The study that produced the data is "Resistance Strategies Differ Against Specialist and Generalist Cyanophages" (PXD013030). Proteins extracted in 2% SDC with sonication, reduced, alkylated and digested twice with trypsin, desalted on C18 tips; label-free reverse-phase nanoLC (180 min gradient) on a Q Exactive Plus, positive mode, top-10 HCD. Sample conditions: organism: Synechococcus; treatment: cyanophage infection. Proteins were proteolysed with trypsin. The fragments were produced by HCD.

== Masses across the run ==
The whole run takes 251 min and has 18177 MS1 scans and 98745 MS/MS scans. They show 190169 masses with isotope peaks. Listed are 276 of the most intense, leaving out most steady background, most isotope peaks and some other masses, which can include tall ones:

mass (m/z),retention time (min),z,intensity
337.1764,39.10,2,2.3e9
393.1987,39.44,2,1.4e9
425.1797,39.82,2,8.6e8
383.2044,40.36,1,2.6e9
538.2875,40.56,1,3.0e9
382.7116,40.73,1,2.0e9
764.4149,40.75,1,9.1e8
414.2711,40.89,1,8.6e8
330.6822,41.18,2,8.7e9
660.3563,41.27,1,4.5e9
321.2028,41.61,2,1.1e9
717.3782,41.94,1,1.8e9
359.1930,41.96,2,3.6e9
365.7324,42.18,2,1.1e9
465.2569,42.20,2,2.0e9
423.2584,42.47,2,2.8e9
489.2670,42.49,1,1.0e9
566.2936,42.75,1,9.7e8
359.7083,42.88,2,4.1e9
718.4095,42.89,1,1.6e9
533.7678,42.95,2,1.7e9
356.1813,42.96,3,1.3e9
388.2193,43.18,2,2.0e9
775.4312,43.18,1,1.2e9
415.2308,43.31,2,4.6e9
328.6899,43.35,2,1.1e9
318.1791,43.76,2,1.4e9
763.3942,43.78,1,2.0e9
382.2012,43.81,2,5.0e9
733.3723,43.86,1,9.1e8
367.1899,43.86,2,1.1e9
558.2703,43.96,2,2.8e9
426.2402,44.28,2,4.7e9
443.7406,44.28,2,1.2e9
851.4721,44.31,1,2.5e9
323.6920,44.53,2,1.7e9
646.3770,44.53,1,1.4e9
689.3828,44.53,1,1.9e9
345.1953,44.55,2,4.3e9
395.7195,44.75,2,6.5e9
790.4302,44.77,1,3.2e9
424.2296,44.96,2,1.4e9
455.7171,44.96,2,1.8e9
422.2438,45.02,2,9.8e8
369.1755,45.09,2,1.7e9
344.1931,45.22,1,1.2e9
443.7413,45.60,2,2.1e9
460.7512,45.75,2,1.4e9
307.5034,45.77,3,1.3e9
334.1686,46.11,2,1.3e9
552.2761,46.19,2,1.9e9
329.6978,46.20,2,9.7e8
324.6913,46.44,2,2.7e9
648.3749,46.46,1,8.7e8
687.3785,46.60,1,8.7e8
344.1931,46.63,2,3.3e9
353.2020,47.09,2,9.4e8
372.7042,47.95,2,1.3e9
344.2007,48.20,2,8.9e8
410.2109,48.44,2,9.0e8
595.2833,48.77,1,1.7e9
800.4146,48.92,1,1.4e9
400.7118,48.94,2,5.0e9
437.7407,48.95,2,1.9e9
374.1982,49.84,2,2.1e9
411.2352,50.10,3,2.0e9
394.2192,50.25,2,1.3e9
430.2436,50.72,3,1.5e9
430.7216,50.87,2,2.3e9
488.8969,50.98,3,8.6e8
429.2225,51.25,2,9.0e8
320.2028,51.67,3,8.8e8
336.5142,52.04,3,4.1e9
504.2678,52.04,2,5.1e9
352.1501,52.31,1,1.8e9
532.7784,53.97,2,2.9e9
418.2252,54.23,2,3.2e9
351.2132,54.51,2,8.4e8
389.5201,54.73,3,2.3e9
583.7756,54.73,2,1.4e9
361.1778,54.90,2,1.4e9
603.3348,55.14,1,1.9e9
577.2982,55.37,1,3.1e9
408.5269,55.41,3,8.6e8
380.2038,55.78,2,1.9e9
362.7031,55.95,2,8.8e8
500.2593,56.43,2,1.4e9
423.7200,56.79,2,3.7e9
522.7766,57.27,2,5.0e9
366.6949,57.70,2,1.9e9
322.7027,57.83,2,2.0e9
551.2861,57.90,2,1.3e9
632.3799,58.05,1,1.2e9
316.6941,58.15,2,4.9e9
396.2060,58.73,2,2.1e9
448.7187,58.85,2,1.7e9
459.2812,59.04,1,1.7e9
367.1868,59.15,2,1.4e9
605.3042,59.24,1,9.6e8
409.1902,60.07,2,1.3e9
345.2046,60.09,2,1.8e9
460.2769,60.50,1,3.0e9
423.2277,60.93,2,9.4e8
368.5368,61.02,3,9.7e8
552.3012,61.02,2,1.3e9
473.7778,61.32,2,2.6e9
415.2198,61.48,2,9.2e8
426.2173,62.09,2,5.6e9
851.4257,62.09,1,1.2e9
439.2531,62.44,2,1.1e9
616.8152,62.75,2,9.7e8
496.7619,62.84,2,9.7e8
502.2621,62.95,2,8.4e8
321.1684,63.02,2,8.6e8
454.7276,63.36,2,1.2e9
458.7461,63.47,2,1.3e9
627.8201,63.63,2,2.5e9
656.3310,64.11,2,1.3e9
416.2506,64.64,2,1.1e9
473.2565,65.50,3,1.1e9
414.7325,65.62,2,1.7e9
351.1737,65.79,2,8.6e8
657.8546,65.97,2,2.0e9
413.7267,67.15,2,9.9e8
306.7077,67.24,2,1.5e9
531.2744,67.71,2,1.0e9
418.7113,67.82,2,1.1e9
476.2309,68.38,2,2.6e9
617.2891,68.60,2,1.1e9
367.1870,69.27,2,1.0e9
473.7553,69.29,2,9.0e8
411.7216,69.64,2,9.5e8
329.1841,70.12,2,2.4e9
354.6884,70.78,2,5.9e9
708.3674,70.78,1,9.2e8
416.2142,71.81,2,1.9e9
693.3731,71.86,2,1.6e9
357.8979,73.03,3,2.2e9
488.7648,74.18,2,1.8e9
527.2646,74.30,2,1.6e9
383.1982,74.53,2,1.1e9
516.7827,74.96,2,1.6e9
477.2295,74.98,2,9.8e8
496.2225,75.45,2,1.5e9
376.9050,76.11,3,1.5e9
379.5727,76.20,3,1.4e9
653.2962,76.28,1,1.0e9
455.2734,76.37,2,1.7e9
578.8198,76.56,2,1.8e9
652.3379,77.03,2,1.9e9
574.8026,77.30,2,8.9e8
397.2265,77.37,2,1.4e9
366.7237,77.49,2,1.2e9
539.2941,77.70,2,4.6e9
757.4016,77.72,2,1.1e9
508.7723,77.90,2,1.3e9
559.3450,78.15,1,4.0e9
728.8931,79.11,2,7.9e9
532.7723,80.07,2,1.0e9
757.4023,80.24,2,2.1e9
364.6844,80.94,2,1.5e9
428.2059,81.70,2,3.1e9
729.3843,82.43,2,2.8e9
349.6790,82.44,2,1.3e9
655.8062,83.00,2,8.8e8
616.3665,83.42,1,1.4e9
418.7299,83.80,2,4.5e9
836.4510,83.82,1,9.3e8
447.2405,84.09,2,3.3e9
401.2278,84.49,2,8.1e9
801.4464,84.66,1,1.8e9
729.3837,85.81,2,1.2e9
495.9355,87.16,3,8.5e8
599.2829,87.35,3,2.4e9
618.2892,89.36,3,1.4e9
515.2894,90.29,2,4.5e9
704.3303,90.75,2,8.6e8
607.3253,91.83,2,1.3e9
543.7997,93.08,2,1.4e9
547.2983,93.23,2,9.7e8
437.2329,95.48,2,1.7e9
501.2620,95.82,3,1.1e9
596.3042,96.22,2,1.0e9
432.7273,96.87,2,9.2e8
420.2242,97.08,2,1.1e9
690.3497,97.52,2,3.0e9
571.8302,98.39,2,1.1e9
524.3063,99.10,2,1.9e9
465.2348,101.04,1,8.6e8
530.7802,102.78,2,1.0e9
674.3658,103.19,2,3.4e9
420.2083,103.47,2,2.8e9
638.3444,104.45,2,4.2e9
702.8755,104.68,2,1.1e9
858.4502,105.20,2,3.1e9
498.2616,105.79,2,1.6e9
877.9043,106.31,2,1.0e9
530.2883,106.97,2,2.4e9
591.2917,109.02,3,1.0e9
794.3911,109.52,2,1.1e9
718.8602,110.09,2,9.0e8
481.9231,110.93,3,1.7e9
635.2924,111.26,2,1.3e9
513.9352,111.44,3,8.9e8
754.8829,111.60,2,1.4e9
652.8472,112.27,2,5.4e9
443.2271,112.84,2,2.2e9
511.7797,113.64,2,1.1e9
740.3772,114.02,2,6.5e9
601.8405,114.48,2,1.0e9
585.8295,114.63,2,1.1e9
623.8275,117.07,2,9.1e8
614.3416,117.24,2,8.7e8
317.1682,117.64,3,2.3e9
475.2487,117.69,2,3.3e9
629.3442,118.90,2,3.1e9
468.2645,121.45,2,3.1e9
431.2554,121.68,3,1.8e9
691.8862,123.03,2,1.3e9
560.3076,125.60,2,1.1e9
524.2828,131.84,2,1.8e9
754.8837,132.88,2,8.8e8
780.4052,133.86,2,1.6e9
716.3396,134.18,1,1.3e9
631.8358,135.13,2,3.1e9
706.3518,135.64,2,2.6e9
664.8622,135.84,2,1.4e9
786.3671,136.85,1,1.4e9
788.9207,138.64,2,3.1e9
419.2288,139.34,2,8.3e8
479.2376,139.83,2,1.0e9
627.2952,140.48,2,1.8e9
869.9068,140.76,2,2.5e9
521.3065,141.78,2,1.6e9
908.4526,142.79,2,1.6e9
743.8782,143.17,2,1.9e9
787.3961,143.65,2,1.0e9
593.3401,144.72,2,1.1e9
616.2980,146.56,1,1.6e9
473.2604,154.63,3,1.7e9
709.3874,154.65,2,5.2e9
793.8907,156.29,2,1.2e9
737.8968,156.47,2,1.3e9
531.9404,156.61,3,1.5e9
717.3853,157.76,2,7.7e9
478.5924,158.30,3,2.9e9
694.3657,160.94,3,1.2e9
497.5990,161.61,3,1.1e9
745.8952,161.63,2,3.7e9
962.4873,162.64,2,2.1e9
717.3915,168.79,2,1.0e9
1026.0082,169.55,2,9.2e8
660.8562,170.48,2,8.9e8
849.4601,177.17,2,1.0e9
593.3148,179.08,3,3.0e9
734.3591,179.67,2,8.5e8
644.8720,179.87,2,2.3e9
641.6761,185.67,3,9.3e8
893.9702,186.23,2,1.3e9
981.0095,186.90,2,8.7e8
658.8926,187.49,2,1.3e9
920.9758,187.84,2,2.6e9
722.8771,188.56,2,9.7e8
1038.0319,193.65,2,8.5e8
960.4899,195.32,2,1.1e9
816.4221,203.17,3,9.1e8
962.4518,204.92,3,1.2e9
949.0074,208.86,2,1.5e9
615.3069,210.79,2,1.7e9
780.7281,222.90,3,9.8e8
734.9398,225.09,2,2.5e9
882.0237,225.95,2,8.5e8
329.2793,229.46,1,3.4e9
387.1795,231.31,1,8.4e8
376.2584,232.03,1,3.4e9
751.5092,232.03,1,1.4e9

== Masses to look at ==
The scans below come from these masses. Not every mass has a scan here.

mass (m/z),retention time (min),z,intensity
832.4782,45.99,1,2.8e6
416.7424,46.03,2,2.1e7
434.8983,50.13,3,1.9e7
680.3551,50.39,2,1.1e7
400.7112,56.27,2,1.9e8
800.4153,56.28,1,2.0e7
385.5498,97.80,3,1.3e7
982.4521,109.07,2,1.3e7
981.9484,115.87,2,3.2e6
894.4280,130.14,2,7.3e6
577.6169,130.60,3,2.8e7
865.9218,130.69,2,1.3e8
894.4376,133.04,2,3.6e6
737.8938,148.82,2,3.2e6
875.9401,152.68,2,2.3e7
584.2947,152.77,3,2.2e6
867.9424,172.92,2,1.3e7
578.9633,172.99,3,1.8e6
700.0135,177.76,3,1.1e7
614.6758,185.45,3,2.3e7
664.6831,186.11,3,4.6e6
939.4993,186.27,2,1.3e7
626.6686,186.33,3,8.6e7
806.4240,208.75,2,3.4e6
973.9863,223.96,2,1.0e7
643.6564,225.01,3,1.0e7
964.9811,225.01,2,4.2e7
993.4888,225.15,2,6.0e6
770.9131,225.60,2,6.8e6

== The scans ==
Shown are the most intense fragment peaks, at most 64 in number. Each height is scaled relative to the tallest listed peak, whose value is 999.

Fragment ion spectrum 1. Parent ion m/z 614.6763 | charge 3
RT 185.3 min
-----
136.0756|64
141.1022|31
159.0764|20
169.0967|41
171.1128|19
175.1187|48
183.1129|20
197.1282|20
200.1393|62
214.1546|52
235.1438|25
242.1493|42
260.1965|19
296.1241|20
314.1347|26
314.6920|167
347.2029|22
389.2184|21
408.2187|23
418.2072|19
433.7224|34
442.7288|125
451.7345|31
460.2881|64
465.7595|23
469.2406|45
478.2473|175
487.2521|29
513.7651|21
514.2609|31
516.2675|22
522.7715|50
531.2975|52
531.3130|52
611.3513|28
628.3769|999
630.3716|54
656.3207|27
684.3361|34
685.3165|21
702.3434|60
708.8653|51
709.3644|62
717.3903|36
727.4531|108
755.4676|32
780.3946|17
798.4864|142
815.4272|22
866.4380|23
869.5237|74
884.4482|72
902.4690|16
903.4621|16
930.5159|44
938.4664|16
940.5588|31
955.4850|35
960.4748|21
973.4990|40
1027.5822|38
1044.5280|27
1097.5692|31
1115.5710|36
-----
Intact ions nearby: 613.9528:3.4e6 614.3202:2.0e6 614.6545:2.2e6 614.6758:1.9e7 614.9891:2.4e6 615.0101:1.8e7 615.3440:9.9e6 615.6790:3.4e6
Match: QIFPDTLSAAAVPAITAR (high, 99%)
Explained peaks:
141.1022,PA-28 internal
159.0764,SA internal
169.0967,PA internal
171.1128,AV internal
175.1187,y1
197.1282,VP internal
214.1546,a2
242.1493,b2
296.1241,PDT-18 internal
314.1347,PDT internal
314.6920,y6^2
347.2029,y3
389.2184,b3
460.2881,y4
469.2406,b4-17
611.3513,y6-17
628.3769,y6
684.3361,b6-18
685.3165,b6-17
702.3434,b6
727.4531,y7
798.4864,y8
815.4272,b7
869.5237,y9
884.4482,b8-18
902.4690,b8
940.5588,y10
955.4850,b9-18
973.4990,b9
1027.5822,y11
1044.5280,b10
1097.5692,b11-18
1115.5710,b11

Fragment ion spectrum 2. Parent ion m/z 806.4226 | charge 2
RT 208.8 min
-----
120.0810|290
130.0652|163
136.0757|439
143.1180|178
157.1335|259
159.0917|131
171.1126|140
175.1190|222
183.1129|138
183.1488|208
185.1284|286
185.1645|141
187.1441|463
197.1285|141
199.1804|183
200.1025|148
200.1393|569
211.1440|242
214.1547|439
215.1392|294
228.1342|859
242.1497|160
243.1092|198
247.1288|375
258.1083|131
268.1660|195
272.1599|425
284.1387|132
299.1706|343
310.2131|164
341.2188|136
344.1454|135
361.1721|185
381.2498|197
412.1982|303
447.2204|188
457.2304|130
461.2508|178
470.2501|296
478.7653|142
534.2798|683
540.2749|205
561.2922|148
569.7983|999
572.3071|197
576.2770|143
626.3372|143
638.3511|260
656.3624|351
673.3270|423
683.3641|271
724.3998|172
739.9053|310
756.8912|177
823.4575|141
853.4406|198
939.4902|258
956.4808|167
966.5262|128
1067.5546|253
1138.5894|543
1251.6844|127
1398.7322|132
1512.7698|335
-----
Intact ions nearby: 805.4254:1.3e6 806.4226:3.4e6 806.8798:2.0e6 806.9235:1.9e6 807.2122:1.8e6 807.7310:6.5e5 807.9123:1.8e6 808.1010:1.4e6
Match: LPVASTSPWQALNLD (high, 98%)
Explained peaks:
159.0917,imm. W
183.1488,a2
211.1440,b2
247.1288,y2
268.1660,PVA internal
299.1706,ALN internal
310.2131,b3
341.2188,LNL internal
344.1454,y3-17
361.1721,y3
381.2498,b4
412.1982,PWQ internal
457.2304,y4-17
638.3511,b7-18
656.3624,b7
939.4902,b9
956.4808,y8
1067.5546,b10
1138.5894,b11
1251.6844,b12

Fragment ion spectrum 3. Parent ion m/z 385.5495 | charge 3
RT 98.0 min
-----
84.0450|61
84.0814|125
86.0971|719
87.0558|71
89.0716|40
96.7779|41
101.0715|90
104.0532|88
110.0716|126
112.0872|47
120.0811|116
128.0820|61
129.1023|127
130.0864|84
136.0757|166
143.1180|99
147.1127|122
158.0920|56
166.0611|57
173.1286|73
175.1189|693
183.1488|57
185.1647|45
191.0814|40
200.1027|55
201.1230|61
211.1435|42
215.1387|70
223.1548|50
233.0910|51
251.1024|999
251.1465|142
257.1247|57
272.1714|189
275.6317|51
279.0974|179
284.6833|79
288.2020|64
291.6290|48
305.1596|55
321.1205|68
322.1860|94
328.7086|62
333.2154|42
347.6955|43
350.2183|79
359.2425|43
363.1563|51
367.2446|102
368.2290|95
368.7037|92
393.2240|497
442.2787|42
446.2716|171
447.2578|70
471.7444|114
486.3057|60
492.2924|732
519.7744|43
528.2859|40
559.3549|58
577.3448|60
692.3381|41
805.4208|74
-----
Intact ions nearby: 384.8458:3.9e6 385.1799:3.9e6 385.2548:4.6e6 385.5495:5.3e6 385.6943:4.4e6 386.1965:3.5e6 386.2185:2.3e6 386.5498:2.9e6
Match: VIHINMNSVK (high, 99%)
Explained peaks:
84.0814,imm. K-17
86.0971,imm. L/I
87.0558,imm. N
104.0532,imm. M
110.0716,imm. H
129.1023,y1-18
130.0864,y1-17
147.1127,y1
185.1647,a2
333.2154,y3
350.2183,b3
447.2578,y4
471.7444,y8^2
519.7744,y9-17^2
528.2859,y9^2
577.3448,b5
692.3381,y6
805.4208,y7

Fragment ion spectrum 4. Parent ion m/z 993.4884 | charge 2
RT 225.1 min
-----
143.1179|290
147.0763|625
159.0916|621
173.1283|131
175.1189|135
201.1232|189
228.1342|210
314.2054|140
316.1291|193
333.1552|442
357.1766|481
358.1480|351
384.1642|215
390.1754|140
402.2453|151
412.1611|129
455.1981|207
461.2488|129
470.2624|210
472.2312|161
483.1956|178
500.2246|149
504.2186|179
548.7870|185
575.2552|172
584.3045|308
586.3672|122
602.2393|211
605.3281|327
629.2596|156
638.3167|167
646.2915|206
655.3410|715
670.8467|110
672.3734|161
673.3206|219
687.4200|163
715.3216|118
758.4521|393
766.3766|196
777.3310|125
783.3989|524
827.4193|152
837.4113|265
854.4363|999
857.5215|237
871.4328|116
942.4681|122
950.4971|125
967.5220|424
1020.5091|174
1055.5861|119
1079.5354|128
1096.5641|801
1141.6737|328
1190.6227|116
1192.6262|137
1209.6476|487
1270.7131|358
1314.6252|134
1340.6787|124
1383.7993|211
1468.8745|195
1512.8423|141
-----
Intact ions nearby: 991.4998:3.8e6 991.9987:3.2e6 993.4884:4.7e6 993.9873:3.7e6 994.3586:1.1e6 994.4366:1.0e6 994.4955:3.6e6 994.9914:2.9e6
Match: LGE[Carbamidomethyl]LNAQALELMAANGWQ (very low, 30%); else [Carbamidomethyl]-LGELNAQALELMAANGWQ (very low, 10%)
Too few site-determining ions to place the modification firmly.
Explained peaks, assuming the first:
143.1179,a2
147.0763,y1
159.0916,imm. W
228.1342,LN internal
316.1291,y2-17
333.1552,y2
357.1766,b3
358.1480,NGW internal
390.1754,y3
470.2624,b4
504.2186,y4
575.2552,y5
584.3045,b5
629.2596,y6-17
638.3167,b6-17
646.2915,y6
655.3410,b6
766.3766,b7-17
777.3310,y7
783.3989,b7
837.4113,b8-17
854.4363,b8
950.4971,b9-17
967.5220,b9
1079.5354,b10-17
1096.5641,b10
1192.6262,b11-17
1209.6476,b11
1314.6252,y12-17
1340.6787,b12

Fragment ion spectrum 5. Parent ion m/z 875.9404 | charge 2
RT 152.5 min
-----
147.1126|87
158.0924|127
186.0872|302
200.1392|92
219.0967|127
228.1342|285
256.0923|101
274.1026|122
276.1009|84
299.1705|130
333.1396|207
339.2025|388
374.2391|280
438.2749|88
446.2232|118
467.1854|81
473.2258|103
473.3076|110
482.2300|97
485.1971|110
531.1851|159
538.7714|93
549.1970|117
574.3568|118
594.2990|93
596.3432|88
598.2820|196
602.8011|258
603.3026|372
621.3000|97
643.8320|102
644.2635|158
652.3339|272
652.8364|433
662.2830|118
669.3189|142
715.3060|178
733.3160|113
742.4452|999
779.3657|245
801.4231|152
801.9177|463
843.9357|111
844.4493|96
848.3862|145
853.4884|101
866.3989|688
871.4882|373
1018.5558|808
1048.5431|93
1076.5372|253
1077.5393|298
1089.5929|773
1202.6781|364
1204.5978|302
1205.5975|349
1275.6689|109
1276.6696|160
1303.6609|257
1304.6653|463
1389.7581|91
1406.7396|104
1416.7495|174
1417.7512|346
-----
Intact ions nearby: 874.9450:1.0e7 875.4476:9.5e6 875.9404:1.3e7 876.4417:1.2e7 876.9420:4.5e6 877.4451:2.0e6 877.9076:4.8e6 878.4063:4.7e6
Match: GTDAGM[Oxidation]LAFEPATVNIK (high, 99%)
Explained peaks:
147.1126,y1
256.0923,b3-18
274.1026,b3
276.1009,AGM[Oxidation] internal
374.2391,y3
473.3076,y4
485.1971,b6-64
531.1851,b6-18
549.1970,b6
574.3568,y5
596.3432,PATVNI internal
598.2820,b7-64
662.2830,b7
669.3189,b8-64
715.3060,b8-18
733.3160,b8
742.4452,y7
843.9357,p-64^2
871.4882,y8
1018.5558,y9
1089.5929,y10
1202.6781,y11
1406.7396,y13

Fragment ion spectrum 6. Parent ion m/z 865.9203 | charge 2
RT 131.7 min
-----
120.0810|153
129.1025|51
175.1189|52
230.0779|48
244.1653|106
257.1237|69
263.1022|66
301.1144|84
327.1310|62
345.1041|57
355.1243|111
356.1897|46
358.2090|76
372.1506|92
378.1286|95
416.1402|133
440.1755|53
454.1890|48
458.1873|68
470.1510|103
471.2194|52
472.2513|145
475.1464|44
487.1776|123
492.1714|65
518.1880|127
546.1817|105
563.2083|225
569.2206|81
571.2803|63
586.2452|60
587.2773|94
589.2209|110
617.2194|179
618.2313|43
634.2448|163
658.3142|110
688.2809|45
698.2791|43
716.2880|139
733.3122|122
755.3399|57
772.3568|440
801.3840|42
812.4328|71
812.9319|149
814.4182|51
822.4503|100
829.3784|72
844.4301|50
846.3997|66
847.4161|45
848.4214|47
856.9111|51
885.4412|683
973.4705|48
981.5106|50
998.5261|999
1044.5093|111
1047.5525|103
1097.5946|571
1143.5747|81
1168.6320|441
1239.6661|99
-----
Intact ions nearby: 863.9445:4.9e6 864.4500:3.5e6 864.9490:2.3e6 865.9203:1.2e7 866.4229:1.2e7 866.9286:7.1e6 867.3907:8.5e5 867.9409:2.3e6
Match: FDDNAAVIINADNNPK (high, 99%)
Explained peaks:
120.0810,imm. F
129.1025,y1-18
230.0779,DN internal
244.1653,y2
257.1237,NAA internal
263.1022,b2
301.1144,DNA internal
345.1041,DDN internal
356.1897,NAAV internal
358.2090,y3
372.1506,DNAA internal
378.1286,b3
416.1402,DDNA internal
472.2513,y4
475.1464,b4-17
492.1714,b4
546.1817,b5-17
563.2083,b5
587.2773,y5
617.2194,b6-17
634.2448,b6
658.3142,y6
716.2880,b7-17
733.3122,b7
772.3568,y7
829.3784,b8-17
846.3997,b8
856.9111,p-18^2
885.4412,y8
998.5261,y9
1097.5946,y10
1168.6320,y11
1239.6661,y12

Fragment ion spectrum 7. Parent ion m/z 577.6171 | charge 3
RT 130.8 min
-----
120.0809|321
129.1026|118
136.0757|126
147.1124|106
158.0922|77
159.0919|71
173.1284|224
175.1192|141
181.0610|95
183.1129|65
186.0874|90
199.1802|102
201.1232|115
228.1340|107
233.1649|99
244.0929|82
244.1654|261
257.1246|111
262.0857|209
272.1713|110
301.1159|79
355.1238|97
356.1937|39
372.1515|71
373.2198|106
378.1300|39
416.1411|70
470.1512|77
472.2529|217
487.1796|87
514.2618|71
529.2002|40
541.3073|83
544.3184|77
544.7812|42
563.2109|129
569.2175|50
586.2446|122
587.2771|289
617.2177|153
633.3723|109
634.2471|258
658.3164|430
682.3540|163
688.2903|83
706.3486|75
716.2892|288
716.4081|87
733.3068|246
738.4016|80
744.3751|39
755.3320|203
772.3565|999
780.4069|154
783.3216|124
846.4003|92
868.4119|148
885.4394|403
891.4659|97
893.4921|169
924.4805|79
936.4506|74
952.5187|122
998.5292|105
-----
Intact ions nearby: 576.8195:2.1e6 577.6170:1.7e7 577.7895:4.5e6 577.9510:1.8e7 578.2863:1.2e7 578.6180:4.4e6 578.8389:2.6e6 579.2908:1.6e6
Same neutral mass as scan 6, at another charge. The peaks in common include that scan's b8, y2, y4, y5, y6, y7, y8 and y9.
Match: FDDNAAVIINADNNPK (high, 99%)
Explained peaks:
120.0809,imm. F
129.1026,y1-18
147.1124,y1
158.0922,NA-28 internal
186.0874,NA internal
228.1340,IN internal
244.1654,y2
257.1246,NAA internal
301.1159,DNA internal
356.1937,NAAV internal
372.1515,DNAA internal
378.1300,b3
416.1411,DDNA internal
472.2529,y4
563.2109,b5
587.2771,y5
617.2177,b6-17
634.2471,b6
658.3164,y6
716.2892,b7-17
733.3068,b7
755.3320,y7-17
772.3565,y7
846.4003,b8
868.4119,y8-17
885.4394,y8
998.5292,y9

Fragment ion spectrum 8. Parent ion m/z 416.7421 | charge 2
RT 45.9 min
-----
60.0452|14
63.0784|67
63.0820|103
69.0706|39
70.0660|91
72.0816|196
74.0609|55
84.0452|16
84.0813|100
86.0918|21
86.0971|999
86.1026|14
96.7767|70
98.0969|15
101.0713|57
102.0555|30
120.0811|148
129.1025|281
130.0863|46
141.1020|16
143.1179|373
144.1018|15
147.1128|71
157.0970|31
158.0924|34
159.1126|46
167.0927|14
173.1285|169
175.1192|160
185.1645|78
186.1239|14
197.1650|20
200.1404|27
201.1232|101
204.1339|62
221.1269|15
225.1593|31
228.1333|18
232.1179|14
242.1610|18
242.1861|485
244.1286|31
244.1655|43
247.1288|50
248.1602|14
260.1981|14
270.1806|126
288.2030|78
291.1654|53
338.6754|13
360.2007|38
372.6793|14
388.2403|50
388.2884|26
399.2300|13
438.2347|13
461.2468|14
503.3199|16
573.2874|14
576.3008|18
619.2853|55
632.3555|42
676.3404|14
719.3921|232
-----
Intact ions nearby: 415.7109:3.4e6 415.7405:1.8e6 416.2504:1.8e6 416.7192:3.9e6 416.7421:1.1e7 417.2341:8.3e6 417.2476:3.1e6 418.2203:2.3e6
Match: ISEDKLK (high, 99%)
Explained peaks:
60.0452,imm. S
84.0452,imm. E-18
84.0813,imm. K-17
86.0971,imm. L/I
102.0555,imm. E
129.1025,y1-18
130.0863,y1-17
147.1128,y1
173.1285,a2
201.1232,b2
242.1861,y2-18
260.1981,y2
360.2007,y6^2
388.2884,y3
503.3199,y4
573.2874,b5
632.3555,y5
719.3921,y6

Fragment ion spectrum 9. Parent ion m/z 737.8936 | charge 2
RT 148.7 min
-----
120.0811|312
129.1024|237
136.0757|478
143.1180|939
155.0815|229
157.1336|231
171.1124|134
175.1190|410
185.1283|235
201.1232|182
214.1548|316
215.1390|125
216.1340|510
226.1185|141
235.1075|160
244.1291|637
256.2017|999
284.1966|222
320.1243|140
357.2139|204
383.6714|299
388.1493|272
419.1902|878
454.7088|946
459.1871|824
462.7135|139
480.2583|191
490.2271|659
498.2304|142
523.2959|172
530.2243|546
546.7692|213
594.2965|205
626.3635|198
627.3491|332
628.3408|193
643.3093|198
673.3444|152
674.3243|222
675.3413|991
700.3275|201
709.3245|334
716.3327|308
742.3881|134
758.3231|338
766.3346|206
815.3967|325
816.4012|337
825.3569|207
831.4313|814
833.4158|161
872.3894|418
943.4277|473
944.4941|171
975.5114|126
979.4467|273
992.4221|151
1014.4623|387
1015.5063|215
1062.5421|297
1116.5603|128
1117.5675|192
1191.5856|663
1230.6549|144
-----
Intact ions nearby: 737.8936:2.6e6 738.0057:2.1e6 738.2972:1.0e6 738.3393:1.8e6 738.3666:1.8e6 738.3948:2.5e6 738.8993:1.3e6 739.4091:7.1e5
Match: [Carbamidomethyl]-LLESDADLTTALR (medium, 70%)
Explained peaks:
143.1180,a1
171.1124,b1
175.1190,y1
256.2017,a2
284.1966,b2
975.5114,y9
1062.5421,y10
1191.5856,y11

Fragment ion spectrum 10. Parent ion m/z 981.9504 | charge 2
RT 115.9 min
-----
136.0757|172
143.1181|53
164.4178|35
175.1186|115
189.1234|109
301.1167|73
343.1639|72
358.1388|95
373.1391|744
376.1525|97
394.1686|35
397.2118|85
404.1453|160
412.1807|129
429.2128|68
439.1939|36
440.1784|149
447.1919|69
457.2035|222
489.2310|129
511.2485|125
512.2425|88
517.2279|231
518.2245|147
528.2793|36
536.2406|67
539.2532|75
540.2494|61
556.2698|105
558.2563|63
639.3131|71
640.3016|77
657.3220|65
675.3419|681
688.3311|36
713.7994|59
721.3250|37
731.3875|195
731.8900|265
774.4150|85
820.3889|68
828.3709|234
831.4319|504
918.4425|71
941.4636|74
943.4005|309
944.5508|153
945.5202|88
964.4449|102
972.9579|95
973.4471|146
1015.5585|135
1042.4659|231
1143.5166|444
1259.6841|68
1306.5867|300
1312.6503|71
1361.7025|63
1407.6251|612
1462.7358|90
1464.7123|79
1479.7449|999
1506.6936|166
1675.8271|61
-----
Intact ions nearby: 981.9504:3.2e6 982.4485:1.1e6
Match: VGGNEVTYTVN[Deamidated]GSTADYSK (high, 98%)
Explained peaks:
136.0757,imm. Y
301.1167,GNE internal
343.1639,NEV internal
358.1388,GGNE internal
397.2118,y3
429.2128,a5
439.1939,b5-18
440.1784,b5-17
457.2035,b5
512.2425,y4
528.2793,a6
539.2532,b6-17
556.2698,b6
639.3131,b7-18
640.3016,b7-17
657.3220,b7
820.3889,b8
828.3709,y8
943.4005,y9
972.9579,p-18^2
973.4471,p-17^2
1042.4659,y10
1143.5166,y11
1306.5867,y12
1407.6251,y13
1506.6936,y14

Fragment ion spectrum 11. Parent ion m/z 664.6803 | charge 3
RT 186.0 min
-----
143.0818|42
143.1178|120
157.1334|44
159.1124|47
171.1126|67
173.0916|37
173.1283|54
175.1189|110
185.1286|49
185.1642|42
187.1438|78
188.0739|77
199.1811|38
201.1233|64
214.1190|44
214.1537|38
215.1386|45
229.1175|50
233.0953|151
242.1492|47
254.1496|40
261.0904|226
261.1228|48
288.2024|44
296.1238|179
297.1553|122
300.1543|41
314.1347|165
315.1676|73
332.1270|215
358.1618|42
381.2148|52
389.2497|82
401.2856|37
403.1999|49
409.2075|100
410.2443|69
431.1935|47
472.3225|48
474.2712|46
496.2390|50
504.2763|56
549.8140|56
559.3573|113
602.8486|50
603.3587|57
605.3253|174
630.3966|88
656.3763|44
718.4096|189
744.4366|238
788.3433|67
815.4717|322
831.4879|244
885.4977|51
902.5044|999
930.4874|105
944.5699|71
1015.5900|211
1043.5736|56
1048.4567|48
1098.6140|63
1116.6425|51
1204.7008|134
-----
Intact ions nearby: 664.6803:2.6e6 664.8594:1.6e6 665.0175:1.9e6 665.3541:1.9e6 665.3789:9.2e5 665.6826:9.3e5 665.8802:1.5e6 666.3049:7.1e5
Match: MEAVLDEPYILLTDK[Glutaryl]K (medium, 75%); else MEAVLDEPYILLTDKK[Glutaryl] (very low, 15%)
Too few site-determining ions to place the modification firmly.
Explained peaks, assuming the first:
233.0953,a2
261.0904,b2
300.1543,EAV internal
332.1270,b3
358.1618,LDE internal
403.1999,a4
431.1935,b4
504.2763,y3
602.8486,y9^2
605.3253,y4
718.4096,y5
788.3433,b7
831.4879,y6
944.5699,y7
1048.4567,b9
1204.7008,y9

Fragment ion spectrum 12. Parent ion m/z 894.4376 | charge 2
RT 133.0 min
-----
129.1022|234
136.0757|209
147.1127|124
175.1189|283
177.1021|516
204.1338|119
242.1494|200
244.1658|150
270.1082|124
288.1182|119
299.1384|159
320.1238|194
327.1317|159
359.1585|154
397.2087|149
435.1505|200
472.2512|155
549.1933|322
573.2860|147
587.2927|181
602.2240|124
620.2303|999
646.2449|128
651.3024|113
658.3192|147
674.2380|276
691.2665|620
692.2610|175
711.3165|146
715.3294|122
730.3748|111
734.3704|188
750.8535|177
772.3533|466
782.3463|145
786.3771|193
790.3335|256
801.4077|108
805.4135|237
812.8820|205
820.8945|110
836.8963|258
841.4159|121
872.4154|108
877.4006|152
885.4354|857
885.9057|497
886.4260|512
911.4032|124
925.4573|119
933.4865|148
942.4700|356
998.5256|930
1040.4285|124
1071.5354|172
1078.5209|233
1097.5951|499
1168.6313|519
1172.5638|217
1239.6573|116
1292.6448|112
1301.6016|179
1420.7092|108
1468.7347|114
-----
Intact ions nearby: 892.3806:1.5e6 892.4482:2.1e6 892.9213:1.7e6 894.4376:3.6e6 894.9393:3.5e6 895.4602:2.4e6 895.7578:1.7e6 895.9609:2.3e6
Match: FD[Carbamidomethyl]DNAAVIINADNNPK (very low, 25%); else [Carbamidomethyl]-FDDNAAVIINADNNPK (very low, 15%)
Too few site-determining ions to place the modification firmly.
Explained peaks, assuming the first:
129.1022,y1-18
147.1127,y1
242.1494,AAV internal
244.1658,y2
320.1238,b2
435.1505,b3
472.2512,y4
549.1933,b4
602.2240,b5-18
620.2303,b5
658.3192,y6
674.2380,b6-17
691.2665,b6
772.3533,y7
790.3335,b7
820.8945,y15^2
885.4354,y8
998.5256,y9
1097.5951,y10
1168.6313,y11
1239.6573,y12
1468.7347,y14

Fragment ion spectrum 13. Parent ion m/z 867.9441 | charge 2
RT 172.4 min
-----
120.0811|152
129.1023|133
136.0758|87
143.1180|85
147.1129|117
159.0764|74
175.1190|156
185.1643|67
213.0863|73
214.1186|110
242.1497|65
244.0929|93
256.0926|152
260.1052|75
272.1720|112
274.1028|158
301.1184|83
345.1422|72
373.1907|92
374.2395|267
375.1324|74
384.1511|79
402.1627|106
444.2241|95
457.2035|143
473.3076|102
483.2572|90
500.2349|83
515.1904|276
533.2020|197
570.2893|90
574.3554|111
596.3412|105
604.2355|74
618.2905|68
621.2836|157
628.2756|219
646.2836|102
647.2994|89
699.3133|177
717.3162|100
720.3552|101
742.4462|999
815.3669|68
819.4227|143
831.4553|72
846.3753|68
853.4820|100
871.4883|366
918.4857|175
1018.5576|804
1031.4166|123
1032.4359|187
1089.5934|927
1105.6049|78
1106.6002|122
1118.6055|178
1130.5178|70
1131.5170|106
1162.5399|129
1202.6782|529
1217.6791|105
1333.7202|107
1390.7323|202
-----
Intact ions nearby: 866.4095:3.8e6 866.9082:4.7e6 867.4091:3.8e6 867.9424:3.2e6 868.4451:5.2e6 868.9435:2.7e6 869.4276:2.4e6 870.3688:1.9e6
Relative to scan 5, the neutral mass is about 15.99 Da lighter. Shared peaks include that scan's y3, y4, y5, y7, y8, y9, y10 and y11. Shifted by that mass: that scan's b6 to 533.2020, b7 to 646.2836, b8 to 717.3162, y13 to 1390.7323.
Match: GTDAGMLAFEPATVNIK (high, 99%)
Explained peaks:
120.0811,imm. F
129.1023,y1-18
147.1129,y1
159.0764,b2
214.1186,VN internal
244.0929,DAG internal
256.0926,b3-18
260.1052,AGM internal
274.1028,b3
345.1422,b4
373.1907,AGML internal
374.2395,y3
375.1324,DAGM internal
384.1511,b5-18
402.1627,b5
473.3076,y4
483.2572,PATVN internal
515.1904,b6-18
533.2020,b6
574.3554,y5
596.3412,PATVNI internal
618.2905,a7
628.2756,b7-18
646.2836,b7
699.3133,b8-18
717.3162,b8
742.4462,y7
846.3753,b9-18
853.4820,y8-18
871.4883,y8
1018.5576,y9
1089.5934,y10
1202.6782,y11
1333.7202,y12
1390.7323,y13

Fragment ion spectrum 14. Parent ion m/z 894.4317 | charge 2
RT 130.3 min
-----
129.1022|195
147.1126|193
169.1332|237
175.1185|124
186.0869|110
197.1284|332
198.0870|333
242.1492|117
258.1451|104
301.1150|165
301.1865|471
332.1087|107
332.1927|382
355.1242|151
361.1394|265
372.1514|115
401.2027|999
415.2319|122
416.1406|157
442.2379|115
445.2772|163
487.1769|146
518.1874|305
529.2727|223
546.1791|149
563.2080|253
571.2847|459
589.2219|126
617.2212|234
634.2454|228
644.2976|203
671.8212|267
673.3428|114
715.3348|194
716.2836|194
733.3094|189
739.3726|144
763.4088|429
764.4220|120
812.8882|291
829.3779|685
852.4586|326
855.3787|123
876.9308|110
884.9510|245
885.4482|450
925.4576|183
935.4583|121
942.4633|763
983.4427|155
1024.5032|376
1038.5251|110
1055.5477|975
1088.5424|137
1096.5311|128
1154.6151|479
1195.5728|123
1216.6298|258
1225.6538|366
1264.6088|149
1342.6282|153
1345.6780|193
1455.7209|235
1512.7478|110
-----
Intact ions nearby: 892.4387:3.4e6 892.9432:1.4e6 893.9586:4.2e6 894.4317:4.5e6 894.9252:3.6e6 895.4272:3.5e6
Match: none found

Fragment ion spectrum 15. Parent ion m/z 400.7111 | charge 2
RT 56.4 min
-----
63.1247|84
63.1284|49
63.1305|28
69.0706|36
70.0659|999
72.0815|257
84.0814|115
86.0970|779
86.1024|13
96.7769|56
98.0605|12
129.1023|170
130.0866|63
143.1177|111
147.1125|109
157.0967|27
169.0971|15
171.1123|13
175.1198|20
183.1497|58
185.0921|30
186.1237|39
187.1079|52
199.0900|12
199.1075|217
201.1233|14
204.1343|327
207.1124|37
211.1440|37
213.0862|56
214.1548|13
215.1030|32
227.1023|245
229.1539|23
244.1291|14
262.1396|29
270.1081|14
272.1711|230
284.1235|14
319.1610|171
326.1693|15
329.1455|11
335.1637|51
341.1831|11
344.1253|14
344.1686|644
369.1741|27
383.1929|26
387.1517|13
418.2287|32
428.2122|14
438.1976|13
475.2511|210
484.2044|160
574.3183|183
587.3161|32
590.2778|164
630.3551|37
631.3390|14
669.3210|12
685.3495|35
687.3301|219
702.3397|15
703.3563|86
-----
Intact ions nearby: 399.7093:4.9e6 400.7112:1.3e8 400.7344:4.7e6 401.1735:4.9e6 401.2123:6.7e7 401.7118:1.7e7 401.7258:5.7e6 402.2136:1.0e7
Match: IPDGVDGK (high, 99%)
Explained peaks:
70.0659,imm. P
72.0815,imm. V
84.0814,imm. K-17
86.0970,imm. L/I
129.1023,y1-18
130.0866,y1-17
147.1125,y1
157.0967,GV internal
183.1497,a2
185.0921,PD-28 internal
186.1237,y2-18
187.1079,y2-17
204.1343,y2
211.1440,b2
213.0862,PD internal
215.1030,VD internal
270.1081,PDG internal
319.1610,y3
326.1693,b3
329.1455,GVDG internal
335.1637,y7-18^2
344.1686,y7^2
369.1741,PDGV internal
383.1929,b4
387.1517,DGVD internal
418.2287,y4
475.2511,y5
484.2044,PDGVD internal
590.2778,y6
669.3210,y7-18
687.3301,y7

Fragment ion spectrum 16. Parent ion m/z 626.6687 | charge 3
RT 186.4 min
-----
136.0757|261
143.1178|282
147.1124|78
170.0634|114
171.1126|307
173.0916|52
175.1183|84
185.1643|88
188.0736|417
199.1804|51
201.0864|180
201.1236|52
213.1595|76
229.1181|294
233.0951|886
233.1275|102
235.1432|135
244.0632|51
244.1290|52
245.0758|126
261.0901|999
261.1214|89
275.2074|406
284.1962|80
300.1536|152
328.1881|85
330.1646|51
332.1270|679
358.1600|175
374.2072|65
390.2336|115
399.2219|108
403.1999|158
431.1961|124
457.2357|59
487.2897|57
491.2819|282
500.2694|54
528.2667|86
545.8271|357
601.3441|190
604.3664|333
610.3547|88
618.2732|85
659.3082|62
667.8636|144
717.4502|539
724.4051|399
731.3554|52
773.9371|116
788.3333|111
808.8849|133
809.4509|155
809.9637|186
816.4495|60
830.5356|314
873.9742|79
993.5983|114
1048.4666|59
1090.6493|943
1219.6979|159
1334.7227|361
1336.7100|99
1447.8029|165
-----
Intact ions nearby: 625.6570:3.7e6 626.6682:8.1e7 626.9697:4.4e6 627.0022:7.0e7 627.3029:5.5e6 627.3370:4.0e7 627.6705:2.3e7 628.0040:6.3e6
Match: MEAVLDEPYILLTDKK (high, 99%)
Explained peaks:
136.0757,imm. Y
143.1178,AV-28 internal
147.1124,y1
171.1126,AV internal
173.0916,EA-28 internal
185.1643,VL-28 internal
201.0864,EA internal
201.1236,LD-28 internal
213.1595,VL internal
229.1181,LD internal
233.0951,a2
233.1275,PY-28 internal
244.1290,DK internal
245.0758,DE internal
261.0901,b2
261.1214,PY internal
275.2074,y2
284.1962,AVL internal
300.1536,EAV internal
328.1881,VLD internal
330.1646,LTD internal
332.1270,b3
358.1600,LDE internal
374.2072,PYI internal
390.2336,y3
399.2219,AVLD internal
403.1999,a4
431.1961,b4
487.2897,PYIL internal
491.2819,y4
545.8271,y9^2
601.3441,y10-18^2
604.3664,y5
610.3547,y10^2
659.3082,b6
667.8636,y11^2
717.4502,y6
724.4051,y12^2
773.9371,y13^2
809.4509,y14^2
830.5356,y7
873.9742,y15^2
993.5983,y8
1048.4666,b9
1090.6493,y9
1219.6979,y10
1334.7227,y11
1447.8029,y12

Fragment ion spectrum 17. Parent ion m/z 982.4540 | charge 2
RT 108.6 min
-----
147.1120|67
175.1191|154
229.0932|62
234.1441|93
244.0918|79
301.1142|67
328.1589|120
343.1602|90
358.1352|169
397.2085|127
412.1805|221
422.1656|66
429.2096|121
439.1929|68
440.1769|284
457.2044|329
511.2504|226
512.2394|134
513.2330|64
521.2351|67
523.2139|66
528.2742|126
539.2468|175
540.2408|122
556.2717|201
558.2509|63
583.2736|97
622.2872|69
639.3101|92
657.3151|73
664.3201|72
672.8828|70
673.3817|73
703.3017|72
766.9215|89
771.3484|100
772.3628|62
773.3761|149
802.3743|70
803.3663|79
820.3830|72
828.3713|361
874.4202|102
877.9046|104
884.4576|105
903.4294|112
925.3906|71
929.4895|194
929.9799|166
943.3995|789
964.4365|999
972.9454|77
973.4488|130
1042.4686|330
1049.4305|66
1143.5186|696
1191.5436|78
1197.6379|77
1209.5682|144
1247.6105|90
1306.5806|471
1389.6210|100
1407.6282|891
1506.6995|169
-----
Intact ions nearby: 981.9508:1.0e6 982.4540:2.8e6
Match: VGGNEVTYTVN[Deamidated]GSTADYSK isolated at M+1 (fairly high, 90%)
Explained peaks:
147.1120,y1
229.0932,GGN internal
234.1441,y2
244.0918,NE internal
301.1142,GNE internal
328.1589,b4
343.1602,NEV internal
358.1352,GGNE internal
397.2085,y3
429.2096,a5
439.1929,b5-18
440.1769,b5-17
457.2044,b5
512.2394,y4
528.2742,a6
539.2468,b6-17
556.2717,b6
583.2736,y5
639.3101,b7-18
657.3151,b7
771.3484,y7
802.3743,b8-18
803.3663,b8-17
820.3830,b8
828.3713,y8
903.4294,b9-18
925.3906,y9-18
943.3995,y9
972.9454,p-18^2
973.4488,p-17^2
1042.4686,y10
1143.5186,y11
1306.5806,y12
1389.6210,y13-18
1407.6282,y13
1506.6995,y14

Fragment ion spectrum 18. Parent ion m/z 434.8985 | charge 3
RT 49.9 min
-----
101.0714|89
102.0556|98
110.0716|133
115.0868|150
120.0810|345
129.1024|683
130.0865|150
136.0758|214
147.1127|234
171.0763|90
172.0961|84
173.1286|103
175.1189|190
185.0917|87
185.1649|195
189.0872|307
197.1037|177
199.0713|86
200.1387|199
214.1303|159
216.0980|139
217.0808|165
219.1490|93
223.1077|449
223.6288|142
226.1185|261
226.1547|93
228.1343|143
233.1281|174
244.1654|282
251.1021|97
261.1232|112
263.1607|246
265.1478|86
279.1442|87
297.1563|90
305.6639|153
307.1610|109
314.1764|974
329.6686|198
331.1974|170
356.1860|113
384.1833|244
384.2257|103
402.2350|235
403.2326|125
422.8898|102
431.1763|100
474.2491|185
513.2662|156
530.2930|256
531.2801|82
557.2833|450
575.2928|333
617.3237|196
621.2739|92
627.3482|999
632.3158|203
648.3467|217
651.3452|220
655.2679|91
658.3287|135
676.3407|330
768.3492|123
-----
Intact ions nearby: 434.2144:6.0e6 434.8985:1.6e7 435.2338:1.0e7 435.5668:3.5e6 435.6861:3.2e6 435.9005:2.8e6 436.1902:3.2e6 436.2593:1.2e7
Match: GRPYTTPQASPK (high, 99%)
Explained peaks:
101.0714,imm. Q
129.1024,y1-18
130.0865,y1-17
136.0758,imm. Y
147.1127,y1
185.0917,SP internal
197.1037,b2-17
214.1303,b2
226.1185,PQ internal
226.1547,y2-18
233.1281,PY-28 internal
244.1654,y2
261.1232,PY internal
279.1442,b5-18^2
297.1563,PQA internal
305.6639,y6-17^2
314.1764,y6^2
329.6686,b6-18^2
331.1974,y3
356.1860,y7-17^2
384.2257,y4-18
402.2350,y4
474.2491,b4
513.2662,y5-17
530.2930,y5
557.2833,b5-18
575.2928,b5
627.3482,y6
648.3467,a6
658.3287,b6-18
676.3407,b6

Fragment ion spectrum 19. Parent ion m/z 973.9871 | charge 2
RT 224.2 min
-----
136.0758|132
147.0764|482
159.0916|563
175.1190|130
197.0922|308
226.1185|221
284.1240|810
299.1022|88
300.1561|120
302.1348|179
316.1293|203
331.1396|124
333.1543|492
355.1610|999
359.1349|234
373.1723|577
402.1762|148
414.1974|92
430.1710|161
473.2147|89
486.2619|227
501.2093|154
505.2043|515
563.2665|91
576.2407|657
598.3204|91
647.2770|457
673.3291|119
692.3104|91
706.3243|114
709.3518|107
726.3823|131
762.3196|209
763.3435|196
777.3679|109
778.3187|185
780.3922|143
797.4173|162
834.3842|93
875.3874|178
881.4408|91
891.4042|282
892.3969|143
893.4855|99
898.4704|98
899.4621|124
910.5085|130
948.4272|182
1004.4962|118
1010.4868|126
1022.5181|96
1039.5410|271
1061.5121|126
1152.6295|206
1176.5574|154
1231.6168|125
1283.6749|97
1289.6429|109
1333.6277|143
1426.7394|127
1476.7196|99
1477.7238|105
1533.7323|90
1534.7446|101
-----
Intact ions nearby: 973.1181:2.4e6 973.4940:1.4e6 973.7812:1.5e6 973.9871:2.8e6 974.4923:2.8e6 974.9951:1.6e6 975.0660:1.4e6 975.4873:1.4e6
Match: LGELNAQALELM[Oxidation]AAN[Deamidated]GWQ isolated at M+1 (fairly high, 90%)
Explained peaks:
147.0764,y1
159.0916,imm. W
300.1561,b3
316.1293,y2-17
333.1543,y2
359.1349,N[Deamidated]GW internal
414.1974,GELN internal
430.1710,AN[Deamidated]GW internal
505.2043,y4
576.2407,y5
598.3204,b6
647.2770,y6
709.3518,b7-17
726.3823,b7
780.3922,b8-17
797.4173,b8
910.5085,b9
1022.5181,b10-17
1039.5410,b10
1152.6295,b11

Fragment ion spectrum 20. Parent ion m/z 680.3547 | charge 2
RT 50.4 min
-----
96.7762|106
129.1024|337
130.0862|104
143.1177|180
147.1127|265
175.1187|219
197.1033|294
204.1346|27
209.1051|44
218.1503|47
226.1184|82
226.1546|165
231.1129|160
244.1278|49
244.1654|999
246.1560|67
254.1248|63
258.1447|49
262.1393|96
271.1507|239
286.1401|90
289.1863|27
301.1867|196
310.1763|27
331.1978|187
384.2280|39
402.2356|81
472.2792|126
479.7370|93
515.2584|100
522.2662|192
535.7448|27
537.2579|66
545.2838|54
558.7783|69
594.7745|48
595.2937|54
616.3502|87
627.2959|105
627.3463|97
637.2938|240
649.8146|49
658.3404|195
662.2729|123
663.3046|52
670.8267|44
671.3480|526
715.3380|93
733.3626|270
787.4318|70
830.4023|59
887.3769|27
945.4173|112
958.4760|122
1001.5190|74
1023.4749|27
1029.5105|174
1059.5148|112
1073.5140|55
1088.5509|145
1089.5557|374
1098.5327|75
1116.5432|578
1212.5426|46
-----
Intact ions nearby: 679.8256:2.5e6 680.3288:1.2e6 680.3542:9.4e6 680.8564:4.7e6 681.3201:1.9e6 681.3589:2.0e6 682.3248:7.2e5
Compared with scan 18, the neutral mass is about 57.02 Da heavier. Recurring here: scan 18's y1, y2, y3, y4 and y6. Moved by the same mass: scan 18's b2 to 271.1507, b6 to 733.3626.
Match: [Carbamidomethyl]-GRPYTTPQASPK (low, 60%)
Explained peaks:
129.1024,y1-18
130.0862,y1-17
147.1127,y1
226.1184,PQ internal
226.1546,y2-18
244.1654,y2
254.1248,b2-17
271.1507,b2
331.1978,y3
384.2280,y4-18
402.2356,y4
479.7370,b8^2
515.2584,b9^2
545.2838,y10^2
558.7783,b10^2
627.3463,y6
671.3480,p-18^2
733.3626,b6
958.4760,b8
1001.5190,a9
1029.5105,b9
1088.5509,a10
1089.5557,y10
1098.5327,b10-18
1116.5432,b10

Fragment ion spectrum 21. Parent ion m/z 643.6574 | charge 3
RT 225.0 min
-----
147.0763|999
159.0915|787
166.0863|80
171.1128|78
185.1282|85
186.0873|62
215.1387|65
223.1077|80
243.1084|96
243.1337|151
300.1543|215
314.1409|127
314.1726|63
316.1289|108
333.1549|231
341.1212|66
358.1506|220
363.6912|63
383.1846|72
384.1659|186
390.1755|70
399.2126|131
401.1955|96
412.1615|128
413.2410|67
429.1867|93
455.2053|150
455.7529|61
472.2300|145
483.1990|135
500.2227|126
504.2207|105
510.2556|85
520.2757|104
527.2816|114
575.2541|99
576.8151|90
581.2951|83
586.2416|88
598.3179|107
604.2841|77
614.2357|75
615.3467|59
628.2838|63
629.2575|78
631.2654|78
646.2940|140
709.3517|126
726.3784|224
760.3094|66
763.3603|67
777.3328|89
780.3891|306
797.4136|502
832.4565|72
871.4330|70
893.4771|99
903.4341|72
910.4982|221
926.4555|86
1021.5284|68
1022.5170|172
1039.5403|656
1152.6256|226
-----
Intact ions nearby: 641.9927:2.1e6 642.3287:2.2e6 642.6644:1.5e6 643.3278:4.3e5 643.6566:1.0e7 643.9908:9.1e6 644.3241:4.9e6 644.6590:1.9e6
Match: LGELNAQALELMAANGWQ (high, 99%)
Explained peaks:
147.0763,y1
159.0915,imm. W
171.1128,b2
185.1282,AL internal
186.0873,NA internal
215.1387,EL-28 internal
243.1084,ANG internal
243.1337,EL internal
300.1543,b3
314.1726,ALE internal
316.1289,y2-17
333.1549,y2
358.1506,NGW internal
390.1755,y3
413.2410,b4
429.1867,ANGW internal
504.2207,y4
510.2556,b5-17
527.2816,b5
575.2541,y5
581.2951,b6-17
598.3179,b6
646.2940,y6
709.3517,b7-17
726.3784,b7
760.3094,y7-17
777.3328,y7
780.3891,b8-17
797.4136,b8
893.4771,b9-17
910.4982,b9
1021.5284,b10-18
1022.5170,b10-17
1039.5403,b10
1152.6256,b11

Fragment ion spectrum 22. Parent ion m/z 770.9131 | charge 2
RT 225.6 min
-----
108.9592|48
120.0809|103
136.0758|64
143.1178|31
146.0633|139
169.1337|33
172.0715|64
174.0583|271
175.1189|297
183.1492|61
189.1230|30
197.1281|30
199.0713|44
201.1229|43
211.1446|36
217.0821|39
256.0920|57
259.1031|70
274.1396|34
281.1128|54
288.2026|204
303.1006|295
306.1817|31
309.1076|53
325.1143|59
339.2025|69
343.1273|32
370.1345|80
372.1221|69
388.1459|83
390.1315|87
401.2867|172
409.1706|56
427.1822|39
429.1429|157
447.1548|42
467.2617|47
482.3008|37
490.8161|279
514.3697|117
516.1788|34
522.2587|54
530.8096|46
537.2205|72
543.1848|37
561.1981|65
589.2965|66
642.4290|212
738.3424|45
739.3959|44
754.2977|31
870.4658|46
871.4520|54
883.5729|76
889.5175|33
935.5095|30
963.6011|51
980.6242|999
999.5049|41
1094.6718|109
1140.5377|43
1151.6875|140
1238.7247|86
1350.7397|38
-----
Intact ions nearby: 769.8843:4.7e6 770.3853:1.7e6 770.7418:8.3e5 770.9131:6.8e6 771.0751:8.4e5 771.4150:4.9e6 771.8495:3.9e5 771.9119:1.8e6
Match: [Acetyl]-MESGNPLQQLLLR (high, 99%)
Explained peaks:
146.0633,a1
172.0715,GN internal
174.0583,b1
175.1189,y1
183.1492,PL-28 internal
199.0713,ES-18 internal
211.1446,PL internal
217.0821,ES internal
259.1031,SGN internal
288.2026,y2
303.1006,b2
339.2025,PLQ internal
372.1221,b3-18
388.1459,ESGN internal
390.1315,b3
401.2867,y3
429.1429,b4-18
447.1548,b4
467.2617,PLQQ internal
482.3008,y8-17^2
490.8161,y8^2
514.3697,y4
543.1848,b5-18
561.1981,b5
642.4290,y5
883.5729,y7
963.6011,y8-17
980.6242,y8
1094.6718,y9
1140.5377,b10
1151.6875,y10
1238.7247,y11
1350.7397,y12-17

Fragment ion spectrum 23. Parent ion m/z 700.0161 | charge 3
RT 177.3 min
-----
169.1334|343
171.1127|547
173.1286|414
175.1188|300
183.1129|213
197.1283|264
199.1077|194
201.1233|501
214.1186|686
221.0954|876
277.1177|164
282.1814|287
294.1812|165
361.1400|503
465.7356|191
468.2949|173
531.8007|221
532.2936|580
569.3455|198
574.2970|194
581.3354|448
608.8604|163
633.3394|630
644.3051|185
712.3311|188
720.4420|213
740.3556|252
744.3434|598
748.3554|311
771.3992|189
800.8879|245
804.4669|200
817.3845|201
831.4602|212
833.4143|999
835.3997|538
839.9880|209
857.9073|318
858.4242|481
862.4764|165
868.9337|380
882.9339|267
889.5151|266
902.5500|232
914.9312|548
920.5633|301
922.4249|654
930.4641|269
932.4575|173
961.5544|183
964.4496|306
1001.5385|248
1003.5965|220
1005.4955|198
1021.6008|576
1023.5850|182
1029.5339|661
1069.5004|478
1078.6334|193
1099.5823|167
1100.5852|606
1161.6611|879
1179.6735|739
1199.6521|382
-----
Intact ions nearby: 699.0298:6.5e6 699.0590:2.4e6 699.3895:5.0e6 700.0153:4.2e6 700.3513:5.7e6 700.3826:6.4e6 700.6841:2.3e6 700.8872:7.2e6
Match: GIVNNLAEPVFSSDTPM[Oxidation]IR with a sodium ion in place of a proton (+21.982 Da); the site is not settled (fairly high, 85%)
Explained peaks:
171.1127,b2
175.1188,y1
468.2949,y4-64
532.2936,y4
633.3394,y5
744.3434,y13^2
748.3554,y6
771.3992,y7-64
800.8879,y14^2
817.3845,y7-18
833.4143,b8
835.3997,y7
857.9073,y15^2
882.9339,y16-64^2
914.9312,y16^2
922.4249,y8
930.4641,b9
932.4575,y17-64^2
964.4496,y17^2
1001.5385,a10
1005.4955,y9-64
1029.5339,b10
1069.5004,y9

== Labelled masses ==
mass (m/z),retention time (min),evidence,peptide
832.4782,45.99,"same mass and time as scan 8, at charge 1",ISEDKLK
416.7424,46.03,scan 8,ISEDKLK
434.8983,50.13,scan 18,GRPYTTPQASPK
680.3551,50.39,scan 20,[Carbamidomethyl]-GRPYTTPQASPK (uncertain)
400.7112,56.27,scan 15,IPDGVDGK
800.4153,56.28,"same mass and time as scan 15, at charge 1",IPDGVDGK
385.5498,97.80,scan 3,VIHINMNSVK
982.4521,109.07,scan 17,VGGNEVTYTVN[Deamidated]GSTADYSK isolated at M+1
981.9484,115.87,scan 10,VGGNEVTYTVN[Deamidated]GSTADYSK
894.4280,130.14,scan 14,unknown
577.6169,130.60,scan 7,FDDNAAVIINADNNPK
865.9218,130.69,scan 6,FDDNAAVIINADNNPK
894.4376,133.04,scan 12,FD[Carbamidomethyl]DNAAVIINADNNPK (only a guess)
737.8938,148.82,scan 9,[Carbamidomethyl]-LLESDADLTTALR (uncertain)
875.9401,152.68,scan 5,GTDAGM[Oxidation]LAFEPATVNIK
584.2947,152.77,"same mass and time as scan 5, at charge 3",GTDAGM[Oxidation]LAFEPATVNIK
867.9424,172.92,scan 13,GTDAGMLAFEPATVNIK
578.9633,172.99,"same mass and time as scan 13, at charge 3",GTDAGMLAFEPATVNIK
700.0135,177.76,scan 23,"GIVNNLAEPVFSSDTPM[Oxidation]IR plus a sodium ion in place of a proton (+21.982 Da), site not determined"
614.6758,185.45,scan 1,QIFPDTLSAAAVPAITAR
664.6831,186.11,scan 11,MEAVLDEPYILLTDK[Glutaryl]K (site uncertain)
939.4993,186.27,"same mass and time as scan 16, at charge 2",MEAVLDEPYILLTDKK
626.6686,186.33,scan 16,MEAVLDEPYILLTDKK
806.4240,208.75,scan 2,LPVASTSPWQALNLD
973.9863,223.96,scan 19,LGELNAQALELM[Oxidation]AAN[Deamidated]GWQ isolated at M+1
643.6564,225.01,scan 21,LGELNAQALELMAANGWQ
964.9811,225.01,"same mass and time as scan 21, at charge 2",LGELNAQALELMAANGWQ
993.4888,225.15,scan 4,LGE[Carbamidomethyl]LNAQALELMAANGWQ (only a guess)
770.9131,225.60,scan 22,[Acetyl]-MESGNPLQQLLLR